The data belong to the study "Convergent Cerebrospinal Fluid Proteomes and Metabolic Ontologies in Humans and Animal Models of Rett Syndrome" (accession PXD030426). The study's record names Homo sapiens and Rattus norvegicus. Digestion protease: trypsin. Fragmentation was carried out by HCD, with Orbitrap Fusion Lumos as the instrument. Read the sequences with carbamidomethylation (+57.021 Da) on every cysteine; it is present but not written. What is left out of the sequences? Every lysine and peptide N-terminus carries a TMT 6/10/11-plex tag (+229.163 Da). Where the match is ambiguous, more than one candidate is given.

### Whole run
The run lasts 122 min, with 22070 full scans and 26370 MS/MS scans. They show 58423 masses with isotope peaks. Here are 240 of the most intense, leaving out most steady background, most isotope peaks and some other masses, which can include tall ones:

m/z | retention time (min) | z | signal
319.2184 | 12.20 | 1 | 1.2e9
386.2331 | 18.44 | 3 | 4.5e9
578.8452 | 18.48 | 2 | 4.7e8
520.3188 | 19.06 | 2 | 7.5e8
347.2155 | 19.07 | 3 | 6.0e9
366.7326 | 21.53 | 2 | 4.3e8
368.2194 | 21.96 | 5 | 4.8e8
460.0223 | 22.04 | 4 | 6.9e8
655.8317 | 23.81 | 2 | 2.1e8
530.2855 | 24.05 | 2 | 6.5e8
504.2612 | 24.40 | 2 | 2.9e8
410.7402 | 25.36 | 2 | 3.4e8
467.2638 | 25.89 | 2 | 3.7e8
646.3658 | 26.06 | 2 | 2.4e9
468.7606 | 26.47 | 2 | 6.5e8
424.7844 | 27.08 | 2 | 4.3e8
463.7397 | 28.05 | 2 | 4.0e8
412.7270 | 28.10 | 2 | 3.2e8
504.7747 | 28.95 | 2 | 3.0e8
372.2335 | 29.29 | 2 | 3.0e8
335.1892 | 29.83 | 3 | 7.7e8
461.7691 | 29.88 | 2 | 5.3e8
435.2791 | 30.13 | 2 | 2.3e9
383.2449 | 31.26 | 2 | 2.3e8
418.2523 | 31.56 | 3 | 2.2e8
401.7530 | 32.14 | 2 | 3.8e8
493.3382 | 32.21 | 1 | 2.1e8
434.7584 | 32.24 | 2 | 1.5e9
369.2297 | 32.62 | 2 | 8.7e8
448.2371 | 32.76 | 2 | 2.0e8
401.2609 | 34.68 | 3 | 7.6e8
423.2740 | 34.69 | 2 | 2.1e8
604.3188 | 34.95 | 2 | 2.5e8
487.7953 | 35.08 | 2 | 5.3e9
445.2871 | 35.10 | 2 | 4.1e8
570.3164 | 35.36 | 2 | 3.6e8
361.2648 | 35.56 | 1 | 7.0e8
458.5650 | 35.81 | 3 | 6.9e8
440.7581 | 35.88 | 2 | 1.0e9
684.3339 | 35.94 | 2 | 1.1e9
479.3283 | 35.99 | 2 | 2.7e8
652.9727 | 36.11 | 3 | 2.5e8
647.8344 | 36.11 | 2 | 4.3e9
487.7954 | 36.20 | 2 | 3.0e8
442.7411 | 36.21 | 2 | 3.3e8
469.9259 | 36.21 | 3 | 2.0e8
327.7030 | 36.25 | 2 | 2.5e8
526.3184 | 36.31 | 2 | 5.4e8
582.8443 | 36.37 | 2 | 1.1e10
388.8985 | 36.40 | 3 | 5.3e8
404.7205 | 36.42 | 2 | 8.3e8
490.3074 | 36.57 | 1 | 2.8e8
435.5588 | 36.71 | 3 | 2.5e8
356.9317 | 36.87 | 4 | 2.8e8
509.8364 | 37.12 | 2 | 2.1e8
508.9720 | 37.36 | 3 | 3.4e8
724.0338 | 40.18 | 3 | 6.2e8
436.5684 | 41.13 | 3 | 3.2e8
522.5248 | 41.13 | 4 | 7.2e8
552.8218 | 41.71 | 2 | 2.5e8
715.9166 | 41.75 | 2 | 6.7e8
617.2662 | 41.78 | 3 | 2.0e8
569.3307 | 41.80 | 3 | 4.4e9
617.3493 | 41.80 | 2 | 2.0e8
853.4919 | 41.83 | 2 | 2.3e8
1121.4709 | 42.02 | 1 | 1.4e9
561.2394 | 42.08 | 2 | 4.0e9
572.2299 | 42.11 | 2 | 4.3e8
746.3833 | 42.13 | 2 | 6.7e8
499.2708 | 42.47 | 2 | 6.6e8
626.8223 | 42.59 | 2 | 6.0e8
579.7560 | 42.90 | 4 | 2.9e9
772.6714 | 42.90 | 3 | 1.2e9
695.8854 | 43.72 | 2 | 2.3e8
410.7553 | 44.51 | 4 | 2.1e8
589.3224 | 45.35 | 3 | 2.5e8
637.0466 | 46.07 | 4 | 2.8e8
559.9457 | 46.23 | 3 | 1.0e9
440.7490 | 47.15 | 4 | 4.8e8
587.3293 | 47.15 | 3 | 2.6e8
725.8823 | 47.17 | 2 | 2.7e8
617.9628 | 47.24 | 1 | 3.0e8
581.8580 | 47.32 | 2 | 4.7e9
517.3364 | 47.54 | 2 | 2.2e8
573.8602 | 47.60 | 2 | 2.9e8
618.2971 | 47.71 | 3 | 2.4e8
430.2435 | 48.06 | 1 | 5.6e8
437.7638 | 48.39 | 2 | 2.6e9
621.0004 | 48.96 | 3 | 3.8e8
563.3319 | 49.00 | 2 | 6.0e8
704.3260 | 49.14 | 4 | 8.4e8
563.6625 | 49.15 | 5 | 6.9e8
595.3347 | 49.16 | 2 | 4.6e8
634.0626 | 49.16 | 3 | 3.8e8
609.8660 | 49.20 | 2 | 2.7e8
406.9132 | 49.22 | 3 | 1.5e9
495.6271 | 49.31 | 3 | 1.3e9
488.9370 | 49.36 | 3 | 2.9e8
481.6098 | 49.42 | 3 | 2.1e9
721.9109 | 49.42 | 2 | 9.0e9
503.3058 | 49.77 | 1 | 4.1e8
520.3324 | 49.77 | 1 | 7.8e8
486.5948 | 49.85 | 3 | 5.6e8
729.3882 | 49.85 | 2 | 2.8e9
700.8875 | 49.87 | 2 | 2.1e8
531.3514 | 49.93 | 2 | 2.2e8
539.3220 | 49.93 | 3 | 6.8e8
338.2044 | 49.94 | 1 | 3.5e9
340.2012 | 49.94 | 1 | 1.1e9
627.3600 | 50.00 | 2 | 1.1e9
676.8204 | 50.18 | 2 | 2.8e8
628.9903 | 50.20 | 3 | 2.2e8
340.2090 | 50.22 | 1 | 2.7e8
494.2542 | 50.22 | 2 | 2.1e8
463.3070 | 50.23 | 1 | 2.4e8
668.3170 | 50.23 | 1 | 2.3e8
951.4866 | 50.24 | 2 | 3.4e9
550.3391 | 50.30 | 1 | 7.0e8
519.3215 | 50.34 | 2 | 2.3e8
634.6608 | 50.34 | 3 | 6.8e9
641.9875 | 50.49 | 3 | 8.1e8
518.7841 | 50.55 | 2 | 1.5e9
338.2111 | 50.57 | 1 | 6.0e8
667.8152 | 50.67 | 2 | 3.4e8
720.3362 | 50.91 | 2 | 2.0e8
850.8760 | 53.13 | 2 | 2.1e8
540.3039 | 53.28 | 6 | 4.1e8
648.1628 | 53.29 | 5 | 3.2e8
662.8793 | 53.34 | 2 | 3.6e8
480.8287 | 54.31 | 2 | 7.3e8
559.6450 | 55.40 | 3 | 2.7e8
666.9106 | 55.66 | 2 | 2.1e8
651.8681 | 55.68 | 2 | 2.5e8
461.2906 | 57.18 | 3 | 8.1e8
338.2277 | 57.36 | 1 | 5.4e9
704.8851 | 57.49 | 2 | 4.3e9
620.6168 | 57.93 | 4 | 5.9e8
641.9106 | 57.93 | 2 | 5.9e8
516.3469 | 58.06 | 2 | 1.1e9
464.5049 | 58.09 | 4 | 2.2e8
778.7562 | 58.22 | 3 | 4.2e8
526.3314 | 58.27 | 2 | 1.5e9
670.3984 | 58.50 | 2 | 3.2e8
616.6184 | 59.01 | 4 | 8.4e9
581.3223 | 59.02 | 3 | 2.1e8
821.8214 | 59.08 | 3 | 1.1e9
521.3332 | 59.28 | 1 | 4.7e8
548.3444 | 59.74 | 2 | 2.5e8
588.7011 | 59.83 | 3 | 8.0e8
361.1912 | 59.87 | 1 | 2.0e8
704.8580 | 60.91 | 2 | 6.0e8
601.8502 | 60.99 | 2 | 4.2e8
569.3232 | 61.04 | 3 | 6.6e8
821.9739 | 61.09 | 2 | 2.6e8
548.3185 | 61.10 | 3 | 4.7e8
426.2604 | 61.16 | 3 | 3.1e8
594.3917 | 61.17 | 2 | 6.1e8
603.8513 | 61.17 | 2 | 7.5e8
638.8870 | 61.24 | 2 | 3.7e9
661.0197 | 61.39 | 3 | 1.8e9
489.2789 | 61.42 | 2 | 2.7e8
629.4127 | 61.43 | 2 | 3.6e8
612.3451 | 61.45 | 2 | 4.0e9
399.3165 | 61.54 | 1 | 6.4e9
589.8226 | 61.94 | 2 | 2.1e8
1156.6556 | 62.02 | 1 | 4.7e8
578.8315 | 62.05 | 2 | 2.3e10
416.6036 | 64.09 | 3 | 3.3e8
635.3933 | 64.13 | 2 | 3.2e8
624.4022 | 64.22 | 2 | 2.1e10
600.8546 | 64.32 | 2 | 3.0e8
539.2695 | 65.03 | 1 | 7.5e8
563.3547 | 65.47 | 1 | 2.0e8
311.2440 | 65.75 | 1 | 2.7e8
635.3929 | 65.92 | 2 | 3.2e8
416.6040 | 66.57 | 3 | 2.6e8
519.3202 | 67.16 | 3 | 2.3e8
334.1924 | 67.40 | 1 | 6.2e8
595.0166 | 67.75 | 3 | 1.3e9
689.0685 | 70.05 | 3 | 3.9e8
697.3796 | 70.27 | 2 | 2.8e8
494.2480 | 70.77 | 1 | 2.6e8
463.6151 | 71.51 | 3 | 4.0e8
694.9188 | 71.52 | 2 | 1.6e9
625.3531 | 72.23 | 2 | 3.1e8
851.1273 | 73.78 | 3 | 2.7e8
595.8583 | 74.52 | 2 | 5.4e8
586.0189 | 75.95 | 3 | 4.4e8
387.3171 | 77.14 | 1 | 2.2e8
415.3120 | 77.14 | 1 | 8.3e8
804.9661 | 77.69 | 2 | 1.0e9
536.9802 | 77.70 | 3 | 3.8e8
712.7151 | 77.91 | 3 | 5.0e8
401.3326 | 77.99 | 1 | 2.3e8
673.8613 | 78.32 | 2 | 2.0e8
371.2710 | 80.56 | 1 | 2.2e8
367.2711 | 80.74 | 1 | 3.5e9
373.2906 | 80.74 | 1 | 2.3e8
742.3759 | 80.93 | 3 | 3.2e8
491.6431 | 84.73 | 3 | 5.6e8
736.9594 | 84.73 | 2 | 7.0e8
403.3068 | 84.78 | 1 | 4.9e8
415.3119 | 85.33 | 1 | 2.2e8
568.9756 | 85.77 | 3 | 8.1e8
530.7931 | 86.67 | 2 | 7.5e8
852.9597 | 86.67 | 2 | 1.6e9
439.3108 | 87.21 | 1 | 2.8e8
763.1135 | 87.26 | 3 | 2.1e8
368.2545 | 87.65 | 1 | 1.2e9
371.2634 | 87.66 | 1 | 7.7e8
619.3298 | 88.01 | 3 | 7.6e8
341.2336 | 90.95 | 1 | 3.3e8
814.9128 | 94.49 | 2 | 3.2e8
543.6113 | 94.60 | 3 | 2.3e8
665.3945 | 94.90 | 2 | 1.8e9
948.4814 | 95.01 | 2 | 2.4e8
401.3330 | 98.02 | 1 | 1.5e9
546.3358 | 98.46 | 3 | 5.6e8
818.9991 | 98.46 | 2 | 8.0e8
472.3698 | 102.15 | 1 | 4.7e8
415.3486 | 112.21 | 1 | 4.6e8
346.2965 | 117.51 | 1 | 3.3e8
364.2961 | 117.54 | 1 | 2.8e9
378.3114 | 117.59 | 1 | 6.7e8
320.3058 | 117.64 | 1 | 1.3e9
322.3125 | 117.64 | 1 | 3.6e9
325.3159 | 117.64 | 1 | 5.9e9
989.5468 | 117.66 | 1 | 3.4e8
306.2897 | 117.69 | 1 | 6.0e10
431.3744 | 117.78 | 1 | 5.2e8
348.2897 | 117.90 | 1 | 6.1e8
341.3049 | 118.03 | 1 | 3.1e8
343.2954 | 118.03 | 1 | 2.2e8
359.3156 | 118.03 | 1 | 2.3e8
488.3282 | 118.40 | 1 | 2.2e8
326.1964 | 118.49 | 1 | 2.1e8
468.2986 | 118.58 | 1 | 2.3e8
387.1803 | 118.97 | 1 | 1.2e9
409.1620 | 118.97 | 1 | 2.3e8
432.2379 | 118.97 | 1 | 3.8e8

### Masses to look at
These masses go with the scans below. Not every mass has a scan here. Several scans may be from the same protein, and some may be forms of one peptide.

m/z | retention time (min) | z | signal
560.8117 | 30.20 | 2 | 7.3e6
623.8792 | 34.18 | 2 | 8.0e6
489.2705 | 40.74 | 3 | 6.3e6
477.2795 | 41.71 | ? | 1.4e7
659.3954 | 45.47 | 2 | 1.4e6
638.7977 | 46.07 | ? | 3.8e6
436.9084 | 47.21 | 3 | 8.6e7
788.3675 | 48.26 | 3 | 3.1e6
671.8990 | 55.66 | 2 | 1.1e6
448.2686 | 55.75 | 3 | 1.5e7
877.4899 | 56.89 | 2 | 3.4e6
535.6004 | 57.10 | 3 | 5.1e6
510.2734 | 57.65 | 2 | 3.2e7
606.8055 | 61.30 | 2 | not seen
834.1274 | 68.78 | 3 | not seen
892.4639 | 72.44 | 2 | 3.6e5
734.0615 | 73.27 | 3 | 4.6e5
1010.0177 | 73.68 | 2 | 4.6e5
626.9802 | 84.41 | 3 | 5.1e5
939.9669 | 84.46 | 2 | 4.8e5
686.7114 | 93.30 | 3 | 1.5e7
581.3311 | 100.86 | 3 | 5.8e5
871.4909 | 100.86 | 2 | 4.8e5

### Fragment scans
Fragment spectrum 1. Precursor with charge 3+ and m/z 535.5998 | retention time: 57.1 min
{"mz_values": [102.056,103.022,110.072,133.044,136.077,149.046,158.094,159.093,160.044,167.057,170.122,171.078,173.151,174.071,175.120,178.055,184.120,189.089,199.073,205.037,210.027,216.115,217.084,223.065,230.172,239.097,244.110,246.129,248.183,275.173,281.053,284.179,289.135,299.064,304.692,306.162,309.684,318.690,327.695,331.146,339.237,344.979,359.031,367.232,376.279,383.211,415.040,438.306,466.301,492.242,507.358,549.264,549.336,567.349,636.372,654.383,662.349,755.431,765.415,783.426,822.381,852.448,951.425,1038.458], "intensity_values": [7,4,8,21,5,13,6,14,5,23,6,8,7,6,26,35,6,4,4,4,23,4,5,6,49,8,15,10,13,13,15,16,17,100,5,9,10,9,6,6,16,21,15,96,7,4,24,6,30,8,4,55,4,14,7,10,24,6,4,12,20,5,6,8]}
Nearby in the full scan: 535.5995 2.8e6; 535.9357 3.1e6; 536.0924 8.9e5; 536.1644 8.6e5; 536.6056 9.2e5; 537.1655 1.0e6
What each peak is:
102.056: E immonium
110.072: H immonium
133.044: C(cam) immonium
158.094: y_1-NH3
159.093: W immonium
171.078: int. TS-H2O
175.120: y_1
184.120: b_1++
189.089: int. TS
199.073: int. SE-H2O
216.115: int. GW-CO
217.084: int. SE
230.172: whole tag
244.110: int. GW
275.173: b_3-H2O++
284.179: b_3++
289.135: y_2-NH3
306.162: y_2
318.690: b_4-H2O++
327.695: b_4++
331.146: int. CLG
339.237: a_1
367.232: b_1
383.211: b_5-H2O++
438.306: a_2
466.301: b_2
492.242: y_3
549.264: y_4
549.336: b_3-H2O
567.349: b_3
636.372: b_4-H2O
654.383: b_4
662.349: y_5
755.431: a_5
765.415: b_5-H2O
783.426: b_5
822.381: y_6
951.425: y_7
1038.458: y_8
Putative IDs:
1. HVTSECLGWMR: 0.99

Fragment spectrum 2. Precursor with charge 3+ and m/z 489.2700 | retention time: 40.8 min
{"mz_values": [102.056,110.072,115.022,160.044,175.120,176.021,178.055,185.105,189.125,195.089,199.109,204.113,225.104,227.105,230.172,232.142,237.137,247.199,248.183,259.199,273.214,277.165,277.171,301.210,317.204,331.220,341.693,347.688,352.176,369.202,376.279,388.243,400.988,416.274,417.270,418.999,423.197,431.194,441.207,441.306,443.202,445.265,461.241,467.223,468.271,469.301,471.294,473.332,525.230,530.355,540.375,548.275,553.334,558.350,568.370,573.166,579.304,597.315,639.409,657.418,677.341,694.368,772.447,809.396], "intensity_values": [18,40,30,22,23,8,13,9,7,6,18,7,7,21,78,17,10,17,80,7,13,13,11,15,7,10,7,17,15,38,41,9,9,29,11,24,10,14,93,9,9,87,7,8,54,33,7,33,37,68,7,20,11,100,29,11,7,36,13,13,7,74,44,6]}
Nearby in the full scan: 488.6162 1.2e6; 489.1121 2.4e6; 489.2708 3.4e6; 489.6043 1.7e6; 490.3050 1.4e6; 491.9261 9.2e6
What each peak is:
102.056: E immonium
110.072: H immonium
175.120: y_1
185.105: y_3++
195.089: int. HG
199.109: int. PE-CO
227.105: int. PE
230.172: whole tag
232.142: y_2
237.137: int. VH
331.220: b_1
347.688: y_6++
352.176: y_3-NH3
369.202: y_3
388.243: b_2
417.270: a_3
445.265: b_3
468.271: y_4
530.355: a_4
558.350: b_4
579.304: y_5-H2O
597.315: y_5
639.409: b_5-H2O
657.418: b_5
677.341: y_6-NH3
694.368: y_6
772.447: b_6
809.396: y_7
Putative IDs:
1. TGGLVDPEVHGR: 0.99

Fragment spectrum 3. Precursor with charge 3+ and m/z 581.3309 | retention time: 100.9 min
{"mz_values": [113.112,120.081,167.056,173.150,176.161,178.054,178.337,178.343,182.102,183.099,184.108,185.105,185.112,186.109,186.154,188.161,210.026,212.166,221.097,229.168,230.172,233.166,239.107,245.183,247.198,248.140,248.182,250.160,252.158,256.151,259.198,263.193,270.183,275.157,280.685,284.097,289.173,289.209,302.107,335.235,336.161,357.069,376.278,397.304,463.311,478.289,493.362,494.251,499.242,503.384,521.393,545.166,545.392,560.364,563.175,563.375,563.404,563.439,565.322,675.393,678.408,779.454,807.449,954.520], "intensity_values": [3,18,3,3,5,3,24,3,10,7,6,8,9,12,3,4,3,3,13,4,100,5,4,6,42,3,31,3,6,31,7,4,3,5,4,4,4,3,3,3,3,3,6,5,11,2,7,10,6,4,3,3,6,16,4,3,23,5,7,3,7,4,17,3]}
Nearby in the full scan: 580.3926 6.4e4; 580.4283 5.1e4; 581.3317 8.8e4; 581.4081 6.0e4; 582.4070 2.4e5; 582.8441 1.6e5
What each peak is:
120.081: F immonium
230.172: whole tag
280.685: y_3++
376.278: y_1
463.311: y_2
478.289: b_2
560.364: y_3
565.322: b_3
675.393: y_4
678.408: b_4
779.454: a_5
807.449: b_5
954.520: b_6
Putative IDs:
1. TFSLEFLDPSK: 0.99

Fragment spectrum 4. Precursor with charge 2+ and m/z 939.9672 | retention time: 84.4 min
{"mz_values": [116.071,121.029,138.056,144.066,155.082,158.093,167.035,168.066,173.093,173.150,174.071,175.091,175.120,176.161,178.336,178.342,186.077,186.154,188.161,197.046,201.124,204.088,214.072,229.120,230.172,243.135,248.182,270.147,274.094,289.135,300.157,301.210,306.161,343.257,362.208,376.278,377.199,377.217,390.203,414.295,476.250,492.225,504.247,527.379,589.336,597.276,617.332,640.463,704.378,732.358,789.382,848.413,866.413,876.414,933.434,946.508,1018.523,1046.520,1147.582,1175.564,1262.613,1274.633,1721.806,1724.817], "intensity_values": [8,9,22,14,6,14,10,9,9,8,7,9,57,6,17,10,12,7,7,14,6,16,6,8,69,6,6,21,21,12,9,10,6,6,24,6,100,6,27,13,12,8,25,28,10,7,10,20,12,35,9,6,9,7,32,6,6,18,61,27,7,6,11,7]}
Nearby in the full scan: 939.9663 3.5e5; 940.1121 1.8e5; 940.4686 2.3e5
What each peak is:
158.093: y_1-NH3
175.120: y_1
201.124: int. LD-CO
229.120: int. LD
230.172: whole tag
243.135: int. LE
289.135: y_2-NH3
300.157: int. GLE
306.161: y_2
362.208: a_1
377.199: y_3
390.203: b_1
476.250: a_2
492.225: y_4
504.247: b_2
589.336: a_3
617.332: b_3
704.378: y_6
732.358: b_4
789.382: b_5
848.413: a_6
876.414: b_6
933.434: b_7
946.508: y_8
1018.523: a_8
1046.520: b_8
1147.582: y_11
1175.564: b_9
1262.613: y_12
1274.633: b_10
Putative IDs:
1. CNLDGSGLEVIDAMR: 0.99

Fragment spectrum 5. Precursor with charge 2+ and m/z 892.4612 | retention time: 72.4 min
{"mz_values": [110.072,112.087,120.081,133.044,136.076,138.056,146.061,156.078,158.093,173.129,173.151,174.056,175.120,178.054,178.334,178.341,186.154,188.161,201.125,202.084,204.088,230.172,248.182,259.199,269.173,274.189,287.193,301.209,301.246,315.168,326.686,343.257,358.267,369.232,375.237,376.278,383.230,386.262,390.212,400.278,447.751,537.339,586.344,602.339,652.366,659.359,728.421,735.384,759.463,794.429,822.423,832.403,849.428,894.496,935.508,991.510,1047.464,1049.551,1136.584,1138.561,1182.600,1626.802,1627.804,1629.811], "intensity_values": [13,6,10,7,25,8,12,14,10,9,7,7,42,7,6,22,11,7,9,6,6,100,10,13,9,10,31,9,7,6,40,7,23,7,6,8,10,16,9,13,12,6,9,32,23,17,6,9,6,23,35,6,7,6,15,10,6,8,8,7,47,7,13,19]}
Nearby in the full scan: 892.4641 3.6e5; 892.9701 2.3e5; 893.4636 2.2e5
What each peak is:
112.087: R-NH3 immonium
133.044: C(cam) immonium
136.076: Y immonium
158.093: y_1-NH3
175.120: y_1
230.172: whole tag
259.199: a_1
274.189: y_2
287.193: b_1
315.168: int. LNS
358.267: a_2
375.237: y_3
386.262: b_2
602.339: b_4
659.359: b_5
735.384: y_6
794.429: a_6
822.423: b_6
832.403: y_7-NH3
849.428: y_7
935.508: b_7
1049.551: b_8
1136.584: b_9
1182.600: y_10
Putative IDs:
1. GVTDGYLNSLCTVR: 0.99

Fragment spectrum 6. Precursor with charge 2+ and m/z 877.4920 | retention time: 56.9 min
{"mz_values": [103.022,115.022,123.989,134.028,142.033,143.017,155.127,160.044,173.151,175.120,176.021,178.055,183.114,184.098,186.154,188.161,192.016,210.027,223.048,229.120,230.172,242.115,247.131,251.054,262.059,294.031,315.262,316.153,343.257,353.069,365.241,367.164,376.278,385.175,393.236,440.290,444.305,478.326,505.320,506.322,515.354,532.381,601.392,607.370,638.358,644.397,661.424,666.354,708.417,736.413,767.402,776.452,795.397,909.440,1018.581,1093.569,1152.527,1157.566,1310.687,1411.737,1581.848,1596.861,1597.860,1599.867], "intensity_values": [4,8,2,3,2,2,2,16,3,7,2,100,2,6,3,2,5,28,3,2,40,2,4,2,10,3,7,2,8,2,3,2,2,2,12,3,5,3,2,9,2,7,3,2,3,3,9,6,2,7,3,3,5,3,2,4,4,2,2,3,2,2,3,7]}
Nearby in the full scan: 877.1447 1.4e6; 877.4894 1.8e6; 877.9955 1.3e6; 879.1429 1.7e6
What each peak is:
175.120: y_1
230.172: whole tag
315.262: a_1
343.257: b_1
444.305: b_2
515.354: y_2-NH3
532.381: y_2
607.370: b_3
644.397: y_3-NH3
661.424: y_3
708.417: a_4
736.413: b_4
776.452: y_4
1018.581: y_6
1093.569: b_7
1310.687: y_8
1411.737: y_9
Putative IDs:
1. LTYEIEDEKR: 0.99

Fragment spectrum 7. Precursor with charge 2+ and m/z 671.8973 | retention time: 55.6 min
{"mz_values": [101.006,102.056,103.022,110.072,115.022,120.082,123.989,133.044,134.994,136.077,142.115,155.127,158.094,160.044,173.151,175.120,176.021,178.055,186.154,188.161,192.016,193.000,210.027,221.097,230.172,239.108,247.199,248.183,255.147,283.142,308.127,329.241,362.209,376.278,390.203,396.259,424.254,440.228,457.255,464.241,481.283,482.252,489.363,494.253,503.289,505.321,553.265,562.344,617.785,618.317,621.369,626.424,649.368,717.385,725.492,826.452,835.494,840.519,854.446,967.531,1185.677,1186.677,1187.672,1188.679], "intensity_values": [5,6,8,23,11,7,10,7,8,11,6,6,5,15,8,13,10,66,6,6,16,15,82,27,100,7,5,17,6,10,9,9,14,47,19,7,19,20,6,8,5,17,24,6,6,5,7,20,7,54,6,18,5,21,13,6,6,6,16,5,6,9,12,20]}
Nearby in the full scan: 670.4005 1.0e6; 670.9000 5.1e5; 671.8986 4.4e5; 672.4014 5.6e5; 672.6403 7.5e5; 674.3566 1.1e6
What each peak is:
110.072: H immonium
133.044: C(cam) immonium
230.172: whole tag
362.209: a_1
376.278: y_1
390.203: b_1
489.363: y_2
503.289: b_2
618.317: b_3
626.424: y_3
717.385: b_4
725.492: y_4
826.452: a_5
840.519: y_5
854.446: b_5
967.531: b_6
Putative IDs:
1. CIDVHLK: 0.99

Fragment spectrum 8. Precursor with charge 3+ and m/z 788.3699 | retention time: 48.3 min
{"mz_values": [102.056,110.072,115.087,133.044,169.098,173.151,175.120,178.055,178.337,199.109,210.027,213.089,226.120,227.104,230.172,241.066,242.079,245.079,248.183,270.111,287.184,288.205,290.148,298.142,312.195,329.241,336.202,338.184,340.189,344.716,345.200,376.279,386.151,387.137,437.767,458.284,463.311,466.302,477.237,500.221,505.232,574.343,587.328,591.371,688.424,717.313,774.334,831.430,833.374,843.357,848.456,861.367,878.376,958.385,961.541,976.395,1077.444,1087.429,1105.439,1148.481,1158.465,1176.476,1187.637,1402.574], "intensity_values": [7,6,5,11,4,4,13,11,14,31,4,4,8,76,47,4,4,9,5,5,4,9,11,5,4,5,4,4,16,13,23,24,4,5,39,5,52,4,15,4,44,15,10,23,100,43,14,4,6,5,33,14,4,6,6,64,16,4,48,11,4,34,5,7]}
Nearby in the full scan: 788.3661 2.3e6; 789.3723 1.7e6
What each peak is:
102.056: E immonium
133.044: C(cam) immonium
169.098: int. AP
199.109: int. PE-CO
213.089: int. PD
226.120: int. PQ
227.104: int. PE
230.172: whole tag
245.079: int. DE
270.111: int. PDG
287.184: y_3-H2O++
298.142: int. EAP
336.202: y_4-NH3++
340.189: int. PEI
344.716: y_4++
345.200: b_1
376.279: y_1
386.151: int. CPQ
463.311: y_2
477.237: a_2
500.221: int. PEIC
505.232: b_2
574.343: y_3-NH3
591.371: y_3
688.424: y_4
717.313: b_4
774.334: b_5
831.430: y_5-NH3
833.374: a_6
843.357: b_6-H2O
848.456: y_5
861.367: b_6
958.385: b_7-H2O
961.541: y_6
976.395: b_7
1077.444: a_8
1087.429: b_8-H2O
1105.439: b_8
1148.481: a_9
1158.465: b_9-H2O
1176.476: b_9
1187.637: y_8
1402.574: b_11
Putative IDs:
1. DCPDGSDEAPEICPQSK: 0.99

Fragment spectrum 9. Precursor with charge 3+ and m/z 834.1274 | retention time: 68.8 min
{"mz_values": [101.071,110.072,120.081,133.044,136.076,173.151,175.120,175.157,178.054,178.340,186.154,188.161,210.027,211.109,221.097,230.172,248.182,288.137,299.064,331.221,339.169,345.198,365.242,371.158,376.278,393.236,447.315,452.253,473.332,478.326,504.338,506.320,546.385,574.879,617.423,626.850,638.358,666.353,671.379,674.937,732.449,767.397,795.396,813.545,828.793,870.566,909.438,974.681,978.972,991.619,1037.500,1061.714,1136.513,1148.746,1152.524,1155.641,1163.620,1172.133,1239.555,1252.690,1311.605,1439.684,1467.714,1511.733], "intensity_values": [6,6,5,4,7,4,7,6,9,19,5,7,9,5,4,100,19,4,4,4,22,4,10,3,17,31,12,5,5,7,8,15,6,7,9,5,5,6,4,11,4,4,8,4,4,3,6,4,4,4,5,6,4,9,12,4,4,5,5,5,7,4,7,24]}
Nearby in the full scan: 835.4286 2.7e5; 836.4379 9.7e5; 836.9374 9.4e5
What each peak is: nothing assigned
Putative IDs: unidentified

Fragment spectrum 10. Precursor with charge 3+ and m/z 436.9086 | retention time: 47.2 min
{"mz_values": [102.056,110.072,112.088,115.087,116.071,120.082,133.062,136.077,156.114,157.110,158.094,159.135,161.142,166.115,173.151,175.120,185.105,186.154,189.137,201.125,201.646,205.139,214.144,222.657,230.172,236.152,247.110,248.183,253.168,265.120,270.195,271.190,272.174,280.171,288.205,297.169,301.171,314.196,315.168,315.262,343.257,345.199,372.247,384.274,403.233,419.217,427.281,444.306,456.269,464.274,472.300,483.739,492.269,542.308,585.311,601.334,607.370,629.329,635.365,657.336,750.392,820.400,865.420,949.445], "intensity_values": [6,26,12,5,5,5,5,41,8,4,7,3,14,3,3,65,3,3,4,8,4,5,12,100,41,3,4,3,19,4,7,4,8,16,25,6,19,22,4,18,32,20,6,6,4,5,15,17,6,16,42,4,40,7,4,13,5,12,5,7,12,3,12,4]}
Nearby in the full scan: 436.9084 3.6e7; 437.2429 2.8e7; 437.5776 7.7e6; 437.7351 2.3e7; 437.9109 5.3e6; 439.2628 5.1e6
What each peak is:
102.056: E immonium
112.088: R-NH3 immonium
136.077: Y immonium
157.110: y_1-H2O
158.094: y_1-NH3
166.115: y_2++
175.120: y_1
214.144: y_3-NH3++
222.657: y_3++
230.172: whole tag
270.195: int. LR
280.171: y_4++
314.196: y_2-NH3
315.262: a_1
343.257: b_1
419.217: y_6++
427.281: y_3-NH3
444.306: y_3
472.300: b_2
483.739: y_7++
542.308: y_4-NH3
607.370: a_3
635.365: b_3
657.336: y_5-NH3
750.392: b_4
820.400: y_6-NH3
865.420: b_5
949.445: y_7-NH3
Putative IDs:
1. LEYDDLRR: 0.99

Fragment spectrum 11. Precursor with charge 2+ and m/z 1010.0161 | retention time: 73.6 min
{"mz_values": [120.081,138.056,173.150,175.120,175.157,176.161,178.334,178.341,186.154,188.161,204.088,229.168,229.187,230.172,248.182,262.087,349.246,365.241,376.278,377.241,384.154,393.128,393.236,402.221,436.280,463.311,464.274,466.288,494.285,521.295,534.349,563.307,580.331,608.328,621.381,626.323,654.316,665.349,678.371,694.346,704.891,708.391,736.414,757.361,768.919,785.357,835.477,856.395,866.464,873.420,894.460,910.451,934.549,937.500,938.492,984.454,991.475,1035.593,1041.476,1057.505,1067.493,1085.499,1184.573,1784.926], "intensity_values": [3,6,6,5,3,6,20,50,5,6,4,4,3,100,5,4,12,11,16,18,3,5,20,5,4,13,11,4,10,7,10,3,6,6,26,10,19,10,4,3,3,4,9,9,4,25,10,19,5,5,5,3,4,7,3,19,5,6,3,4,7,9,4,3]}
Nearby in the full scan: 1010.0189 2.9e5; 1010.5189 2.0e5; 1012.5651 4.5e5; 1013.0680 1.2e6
What each peak is:
230.172: whole tag
365.241: a_1
376.278: y_1
393.128: int. TCM
393.236: b_1
463.311: y_2
466.288: a_2
494.285: b_2
534.349: y_3
621.381: y_4
626.323: a_3
654.316: b_3
736.414: y_5
757.361: a_4
785.357: b_4
835.477: y_6
856.395: b_5
934.549: y_7
984.454: b_6
1035.593: y_8
1057.505: a_7
1067.493: b_7-H2O
1085.499: b_7
1184.573: b_8
Putative IDs:
1. YTCMAQTVVDSASK: 0.50
2. YTCMAQTVVDGTSK: 0.50

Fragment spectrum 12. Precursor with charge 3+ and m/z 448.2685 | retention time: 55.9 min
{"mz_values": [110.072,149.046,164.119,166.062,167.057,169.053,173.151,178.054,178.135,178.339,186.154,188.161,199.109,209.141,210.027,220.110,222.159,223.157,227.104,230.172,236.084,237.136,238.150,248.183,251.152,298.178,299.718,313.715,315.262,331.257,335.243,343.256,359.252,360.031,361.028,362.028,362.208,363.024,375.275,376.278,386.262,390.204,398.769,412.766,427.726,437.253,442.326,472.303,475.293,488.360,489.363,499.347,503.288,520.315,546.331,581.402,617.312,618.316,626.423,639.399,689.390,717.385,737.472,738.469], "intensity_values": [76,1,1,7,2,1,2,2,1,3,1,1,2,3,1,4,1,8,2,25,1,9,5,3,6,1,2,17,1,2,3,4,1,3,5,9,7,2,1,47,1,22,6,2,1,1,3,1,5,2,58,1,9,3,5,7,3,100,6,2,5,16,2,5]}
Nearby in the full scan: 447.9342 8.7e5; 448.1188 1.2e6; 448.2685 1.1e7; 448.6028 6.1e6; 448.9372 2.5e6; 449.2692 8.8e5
The same neutral mass as scan 7, at another charge and at about the same time. Recurring here: scan 7's b_1, b_2, b_3, b_4, y_1, y_2 and y_3.
What each peak is:
110.072: H immonium
209.141: int. VH-CO
223.157: int. HL-CO
230.172: whole tag
237.136: int. VH
251.152: int. HL
313.715: y_3++
359.252: y_1-NH3
362.208: a_1
376.278: y_1
390.204: b_1
427.726: b_5++
475.293: a_2
489.363: y_2
503.288: b_2
618.316: b_3
626.423: y_3
689.390: a_4
717.385: b_4
Putative IDs:
1. CIDVHLK: 0.99

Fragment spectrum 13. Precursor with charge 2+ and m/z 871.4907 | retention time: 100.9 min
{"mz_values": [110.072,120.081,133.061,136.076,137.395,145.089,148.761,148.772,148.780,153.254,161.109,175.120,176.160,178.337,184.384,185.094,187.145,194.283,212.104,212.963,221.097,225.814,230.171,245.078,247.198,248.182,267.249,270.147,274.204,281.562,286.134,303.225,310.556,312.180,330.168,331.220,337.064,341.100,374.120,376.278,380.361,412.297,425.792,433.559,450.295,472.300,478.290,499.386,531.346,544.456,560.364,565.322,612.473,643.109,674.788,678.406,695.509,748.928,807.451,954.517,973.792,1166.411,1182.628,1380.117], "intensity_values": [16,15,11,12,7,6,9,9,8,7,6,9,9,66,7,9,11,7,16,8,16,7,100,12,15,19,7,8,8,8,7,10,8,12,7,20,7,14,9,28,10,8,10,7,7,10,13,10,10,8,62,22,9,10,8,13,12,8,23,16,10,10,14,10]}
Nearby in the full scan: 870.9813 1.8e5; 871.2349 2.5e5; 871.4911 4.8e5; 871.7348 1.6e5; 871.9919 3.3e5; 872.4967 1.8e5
The same neutral mass as scan 3, in a different charge state and at about the same time. Shared peaks include that scan's b_2, b_3, b_4, b_5, b_6, y_1 and y_3.
What each peak is:
120.081: F immonium
230.171: whole tag
303.225: a_1
330.168: int. SLE
331.220: b_1
376.278: y_1
450.295: a_2
478.290: b_2
560.364: y_3
565.322: b_3
678.406: b_4
807.451: b_5
954.517: b_6
1182.628: b_8
Putative IDs:
1. TFSLEFLDPSK: 0.99

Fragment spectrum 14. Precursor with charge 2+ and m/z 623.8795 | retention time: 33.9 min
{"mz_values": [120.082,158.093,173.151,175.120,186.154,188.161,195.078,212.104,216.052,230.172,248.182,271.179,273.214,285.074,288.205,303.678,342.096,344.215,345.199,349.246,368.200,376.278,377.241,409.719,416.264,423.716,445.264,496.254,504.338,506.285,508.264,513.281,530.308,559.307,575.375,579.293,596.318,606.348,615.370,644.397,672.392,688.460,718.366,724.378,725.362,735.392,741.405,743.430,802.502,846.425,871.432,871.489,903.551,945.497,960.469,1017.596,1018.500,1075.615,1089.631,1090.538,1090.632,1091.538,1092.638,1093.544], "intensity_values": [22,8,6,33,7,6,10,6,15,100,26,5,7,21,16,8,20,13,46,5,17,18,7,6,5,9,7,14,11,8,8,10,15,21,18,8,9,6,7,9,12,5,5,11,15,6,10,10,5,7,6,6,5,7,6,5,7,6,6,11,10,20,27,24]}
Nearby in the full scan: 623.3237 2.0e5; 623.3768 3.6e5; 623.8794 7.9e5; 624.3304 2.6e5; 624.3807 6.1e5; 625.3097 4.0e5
What each peak is:
230.172: whole tag
344.215: b_1
376.278: y_1
445.264: b_2
504.338: y_2
559.307: b_3
575.375: y_3
615.370: parent-NH3++
644.397: a_4
672.392: b_4
688.460: y_4
743.430: b_5
802.502: y_5
871.489: b_6
903.551: y_6
Putative IDs:
1. NTNIAQK: 0.99

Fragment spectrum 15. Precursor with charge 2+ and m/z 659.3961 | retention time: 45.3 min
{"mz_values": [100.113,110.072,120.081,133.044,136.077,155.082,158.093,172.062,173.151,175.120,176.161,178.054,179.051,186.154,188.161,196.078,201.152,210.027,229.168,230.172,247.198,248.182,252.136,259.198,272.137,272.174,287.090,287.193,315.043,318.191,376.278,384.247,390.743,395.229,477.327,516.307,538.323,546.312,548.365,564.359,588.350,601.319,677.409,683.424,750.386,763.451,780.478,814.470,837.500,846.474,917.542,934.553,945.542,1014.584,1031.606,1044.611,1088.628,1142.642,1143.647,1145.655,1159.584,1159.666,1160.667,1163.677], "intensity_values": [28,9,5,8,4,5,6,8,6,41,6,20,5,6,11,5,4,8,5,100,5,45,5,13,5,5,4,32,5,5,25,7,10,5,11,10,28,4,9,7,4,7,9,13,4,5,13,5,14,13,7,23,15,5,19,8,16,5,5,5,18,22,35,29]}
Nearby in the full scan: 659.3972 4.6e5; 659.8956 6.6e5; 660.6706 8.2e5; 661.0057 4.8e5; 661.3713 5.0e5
What each peak is:
158.093: y_1-NH3
175.120: y_1
230.172: whole tag
252.136: int. PPG
259.198: a_1
287.193: b_1
384.247: b_2
390.743: y_8++
516.307: y_11++
538.323: b_4
683.424: y_7
763.451: y_8-NH3
780.478: y_8
837.500: y_9
846.474: b_8
917.542: a_9
934.553: y_10
945.542: b_9
1014.584: y_11-NH3
1031.606: y_11
1044.611: b_10
Putative IDs:
1. GPPGPPGGVVVR: 0.99

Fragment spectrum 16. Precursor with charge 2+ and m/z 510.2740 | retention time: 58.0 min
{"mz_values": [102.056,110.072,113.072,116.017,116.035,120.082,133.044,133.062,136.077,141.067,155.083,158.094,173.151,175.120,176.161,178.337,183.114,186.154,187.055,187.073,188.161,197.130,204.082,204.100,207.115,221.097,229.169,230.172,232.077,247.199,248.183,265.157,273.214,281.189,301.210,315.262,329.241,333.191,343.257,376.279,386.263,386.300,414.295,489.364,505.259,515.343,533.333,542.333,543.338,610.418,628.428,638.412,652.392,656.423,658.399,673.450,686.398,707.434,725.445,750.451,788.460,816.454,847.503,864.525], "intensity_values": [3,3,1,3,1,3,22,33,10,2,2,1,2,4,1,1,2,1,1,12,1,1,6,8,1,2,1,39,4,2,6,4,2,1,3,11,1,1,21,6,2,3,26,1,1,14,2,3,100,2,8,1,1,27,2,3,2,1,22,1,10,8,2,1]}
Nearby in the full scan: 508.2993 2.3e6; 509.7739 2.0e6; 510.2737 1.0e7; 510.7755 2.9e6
What each peak is:
102.056: E immonium
116.035: y_1-NH3
133.044: C(cam) immonium
133.062: y_1
187.073: y_2-NH3
204.082: int. CA-CO
204.100: y_2
230.172: whole tag
232.077: int. CA
315.262: a_1
343.257: b_1
386.300: a_2
414.295: b_2
515.343: a_3
543.338: b_3
628.428: a_4
638.412: b_4-H2O
656.423: b_4
788.460: a_5
816.454: b_5
Putative IDs:
1. IAELCAN: 0.98

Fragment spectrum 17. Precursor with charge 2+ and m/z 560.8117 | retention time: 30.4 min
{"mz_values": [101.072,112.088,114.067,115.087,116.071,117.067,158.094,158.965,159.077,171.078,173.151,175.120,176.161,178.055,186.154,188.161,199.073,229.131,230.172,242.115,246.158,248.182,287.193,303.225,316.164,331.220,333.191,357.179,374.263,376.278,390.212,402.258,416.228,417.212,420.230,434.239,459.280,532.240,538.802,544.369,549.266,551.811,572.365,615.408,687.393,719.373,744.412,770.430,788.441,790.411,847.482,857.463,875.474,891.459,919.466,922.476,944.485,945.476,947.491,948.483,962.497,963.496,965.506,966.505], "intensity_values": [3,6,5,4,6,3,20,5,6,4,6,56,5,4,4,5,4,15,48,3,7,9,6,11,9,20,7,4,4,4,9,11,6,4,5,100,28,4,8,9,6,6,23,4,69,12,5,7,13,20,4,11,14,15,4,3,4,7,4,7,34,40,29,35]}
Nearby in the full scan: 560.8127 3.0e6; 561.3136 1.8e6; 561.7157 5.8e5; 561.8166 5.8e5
What each peak is:
112.088: R-NH3 immonium
158.094: y_1-NH3
159.077: int. SA
175.120: y_1
229.131: y_2-NH3
230.172: whole tag
246.158: y_2
303.225: a_1
316.164: y_3-NH3
331.220: b_1
333.191: y_3
357.179: int. AGLD
374.263: a_2
402.258: b_2
416.228: y_4-H2O
417.212: y_4-NH3
434.239: y_4
459.280: b_3
532.240: y_5-NH3
544.369: a_4
549.266: y_5
551.811: parent-H2O++
572.365: b_4
687.393: b_5
719.373: y_7
770.430: b_6-H2O
788.441: b_6
790.411: y_8
847.482: a_7
857.463: b_7-H2O
875.474: b_7
Putative IDs:
1. TAGLDTSAR: 0.99

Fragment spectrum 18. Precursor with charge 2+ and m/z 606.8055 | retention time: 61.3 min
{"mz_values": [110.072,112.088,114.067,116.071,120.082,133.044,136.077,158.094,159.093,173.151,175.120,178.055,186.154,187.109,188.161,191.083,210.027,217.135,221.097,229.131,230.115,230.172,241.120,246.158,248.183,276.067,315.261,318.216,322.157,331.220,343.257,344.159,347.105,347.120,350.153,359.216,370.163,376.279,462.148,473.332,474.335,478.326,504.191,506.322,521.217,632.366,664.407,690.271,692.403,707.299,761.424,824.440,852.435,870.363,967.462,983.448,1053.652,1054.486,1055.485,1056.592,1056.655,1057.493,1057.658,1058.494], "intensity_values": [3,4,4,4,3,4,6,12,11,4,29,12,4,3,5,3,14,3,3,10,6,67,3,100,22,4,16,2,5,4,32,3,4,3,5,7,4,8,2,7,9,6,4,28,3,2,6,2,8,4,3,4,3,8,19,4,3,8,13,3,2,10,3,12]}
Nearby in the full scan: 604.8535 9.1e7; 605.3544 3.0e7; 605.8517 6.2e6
What each peak is:
112.088: R-NH3 immonium
133.044: C(cam) immonium
136.077: Y immonium
158.094: y_1-NH3
159.093: W immonium
175.120: y_1
229.131: y_2-NH3
230.172: whole tag
246.158: y_2
276.067: int. CD
315.261: a_1
322.157: int. YW-CO
343.257: b_1
344.159: y_3-NH3
347.105: int. CDA
347.120: int. WC
350.153: int. YW
462.148: int. WCD
478.326: a_2
504.191: y_4-NH3
506.322: b_2
521.217: y_4
664.407: a_3
690.271: y_5-NH3
692.403: b_3
707.299: y_5
824.440: a_4
852.435: b_4
870.363: y_6
967.462: b_5
Putative IDs:
1. LYWCDAR: 0.99

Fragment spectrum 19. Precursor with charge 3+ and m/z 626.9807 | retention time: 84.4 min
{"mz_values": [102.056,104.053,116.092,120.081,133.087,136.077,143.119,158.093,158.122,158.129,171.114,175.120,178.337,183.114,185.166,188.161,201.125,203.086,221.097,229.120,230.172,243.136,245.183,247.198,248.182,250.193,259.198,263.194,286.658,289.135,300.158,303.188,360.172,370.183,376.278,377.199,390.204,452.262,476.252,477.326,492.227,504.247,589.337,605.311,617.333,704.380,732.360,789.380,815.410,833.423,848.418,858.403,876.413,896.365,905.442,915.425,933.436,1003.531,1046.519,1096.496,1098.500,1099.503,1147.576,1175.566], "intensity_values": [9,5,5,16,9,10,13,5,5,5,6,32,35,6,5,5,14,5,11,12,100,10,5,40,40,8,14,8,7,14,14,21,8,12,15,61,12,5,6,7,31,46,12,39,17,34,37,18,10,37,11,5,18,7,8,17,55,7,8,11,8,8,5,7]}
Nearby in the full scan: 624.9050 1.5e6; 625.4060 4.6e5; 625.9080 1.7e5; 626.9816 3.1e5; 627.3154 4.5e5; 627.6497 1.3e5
Same neutral mass as scan 4, in a different charge state and at about the same time. The peaks in common include scan 4's b_7, b_8, b_9, y_1, y_3, y_4, y_6 and y_11.
What each peak is:
102.056: E immonium
104.053: M immonium
143.119: int. GL-CO
158.093: y_1-NH3
171.114: int. GL
175.120: y_1
201.125: int. LD-CO
203.086: int. AM
229.120: int. LD
230.172: whole tag
243.136: int. LE
289.135: y_2-NH3
300.158: int. GLE
360.172: y_3-NH3
377.199: y_3
390.204: b_1
476.252: a_2
492.227: y_4
504.247: b_2
589.337: a_3
605.311: y_5
617.333: b_3
704.380: y_6
732.360: b_4
789.380: b_5
815.410: y_7-H2O
833.423: y_7
848.418: a_6
858.403: b_6-H2O
876.413: b_6
905.442: a_7
915.425: b_7-H2O
933.436: b_7
1003.531: y_9
1046.519: b_8
1147.576: y_11
1175.566: b_9
Putative IDs:
1. CNLDGSGLEVIDAMR: 0.99

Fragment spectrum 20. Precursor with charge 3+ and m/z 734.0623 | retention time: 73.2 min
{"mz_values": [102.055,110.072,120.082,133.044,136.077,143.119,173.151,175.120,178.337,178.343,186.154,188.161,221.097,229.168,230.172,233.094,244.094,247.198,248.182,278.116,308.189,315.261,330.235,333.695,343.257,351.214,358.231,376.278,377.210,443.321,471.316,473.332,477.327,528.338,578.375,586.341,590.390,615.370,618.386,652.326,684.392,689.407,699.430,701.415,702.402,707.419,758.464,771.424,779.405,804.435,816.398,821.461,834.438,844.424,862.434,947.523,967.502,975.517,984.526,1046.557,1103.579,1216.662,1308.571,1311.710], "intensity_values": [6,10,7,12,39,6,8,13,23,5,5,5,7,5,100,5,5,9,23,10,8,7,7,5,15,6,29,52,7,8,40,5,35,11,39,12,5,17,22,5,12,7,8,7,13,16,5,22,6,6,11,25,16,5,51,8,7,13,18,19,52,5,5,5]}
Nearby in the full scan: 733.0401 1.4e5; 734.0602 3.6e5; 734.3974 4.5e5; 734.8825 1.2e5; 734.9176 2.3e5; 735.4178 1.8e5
What each peak is:
102.055: E immonium
133.044: C(cam) immonium
136.077: Y immonium
230.172: whole tag
244.094: int. NE
278.116: int. YN
315.261: a_1
343.257: b_1
376.278: y_1
443.321: a_2
471.316: b_2
477.327: y_2
528.338: b_3
578.375: y_3
615.370: b_4
684.392: b_5-H2O
689.407: y_4-H2O
702.402: b_5
707.419: y_4
804.435: y_5-NH3
821.461: y_5
834.438: a_6
844.424: b_6-H2O
862.434: b_6
947.523: a_7
967.502: y_6-NH3
975.517: b_7
984.526: y_6
1046.557: b_8
1103.579: b_9
1216.662: b_10
Putative IDs:
1. LQGSSCIAGIYNETTK: 0.99

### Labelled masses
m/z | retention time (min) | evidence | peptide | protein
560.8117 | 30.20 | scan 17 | TAGLDTSAR | CNTN2
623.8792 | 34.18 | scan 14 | NTNIAQK | DSP
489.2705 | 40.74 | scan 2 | TGGLVDPEVHGR | DSP
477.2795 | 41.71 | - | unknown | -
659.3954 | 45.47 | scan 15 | GPPGPPGGVVVR | CNTN2
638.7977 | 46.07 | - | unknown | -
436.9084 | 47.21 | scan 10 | LEYDDLRR | DSP
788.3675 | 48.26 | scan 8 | DCPDGSDEAPEICPQSK | LRP1
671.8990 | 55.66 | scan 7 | CIDVHLK | DSP
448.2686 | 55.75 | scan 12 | CIDVHLK | DSP
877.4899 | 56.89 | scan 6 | LTYEIEDEKR | DSP
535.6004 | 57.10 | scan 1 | HVTSECLGWMR | DSP
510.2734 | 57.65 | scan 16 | IAELCAN | DSP
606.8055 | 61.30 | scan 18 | LYWCDAR | LRP1 (or a close relative)
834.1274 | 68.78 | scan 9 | unknown | -
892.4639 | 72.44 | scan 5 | GVTDGYLNSLCTVR | DSP
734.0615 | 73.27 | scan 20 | LQGSSCIAGIYNETTK | DSP
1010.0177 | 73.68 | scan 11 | YTCMAQTVVDSASK (only a guess) | CNTN2, if the peptide is right
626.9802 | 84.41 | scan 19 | CNLDGSGLEVIDAMR | LRP1
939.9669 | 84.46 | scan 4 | CNLDGSGLEVIDAMR | LRP1
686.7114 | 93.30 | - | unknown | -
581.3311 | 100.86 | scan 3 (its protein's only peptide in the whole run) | TFSLEFLDPSK | PLA2G15 (rests on one peptide)
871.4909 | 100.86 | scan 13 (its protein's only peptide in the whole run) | TFSLEFLDPSK | PLA2G15 (rests on one peptide)

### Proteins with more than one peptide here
- Scans 1, 2, 5, 6, 7, 10, 12, 14, 16 and 20: 9 peptides of Desmoplakin (DSP, P15924, Homo sapiens). These scans cover residues 186-196, 302-308, 367-373, 758-771, 950-956, 1114-1123, 1729-1736, 2254-2269 and 2733-2744 of its 2871 residues.
- Scans 4, 8, 18 and 19: 3 peptides of Prolow-density lipoprotein receptor-related protein 1 (LRP1, Q07954, Homo sapiens). These scans cover residues 52-68, 1769-1783 and 2066-2072 of its 4544 residues. 1 of the peptides could also come from a close relative.
- Scans 15 and 17: 2 peptides of Contactin-2 (CNTN2, Q02246, Homo sapiens). These scans cover residues 606-617 and 866-874 of its 1040 residues. Scan 11 may belong here too.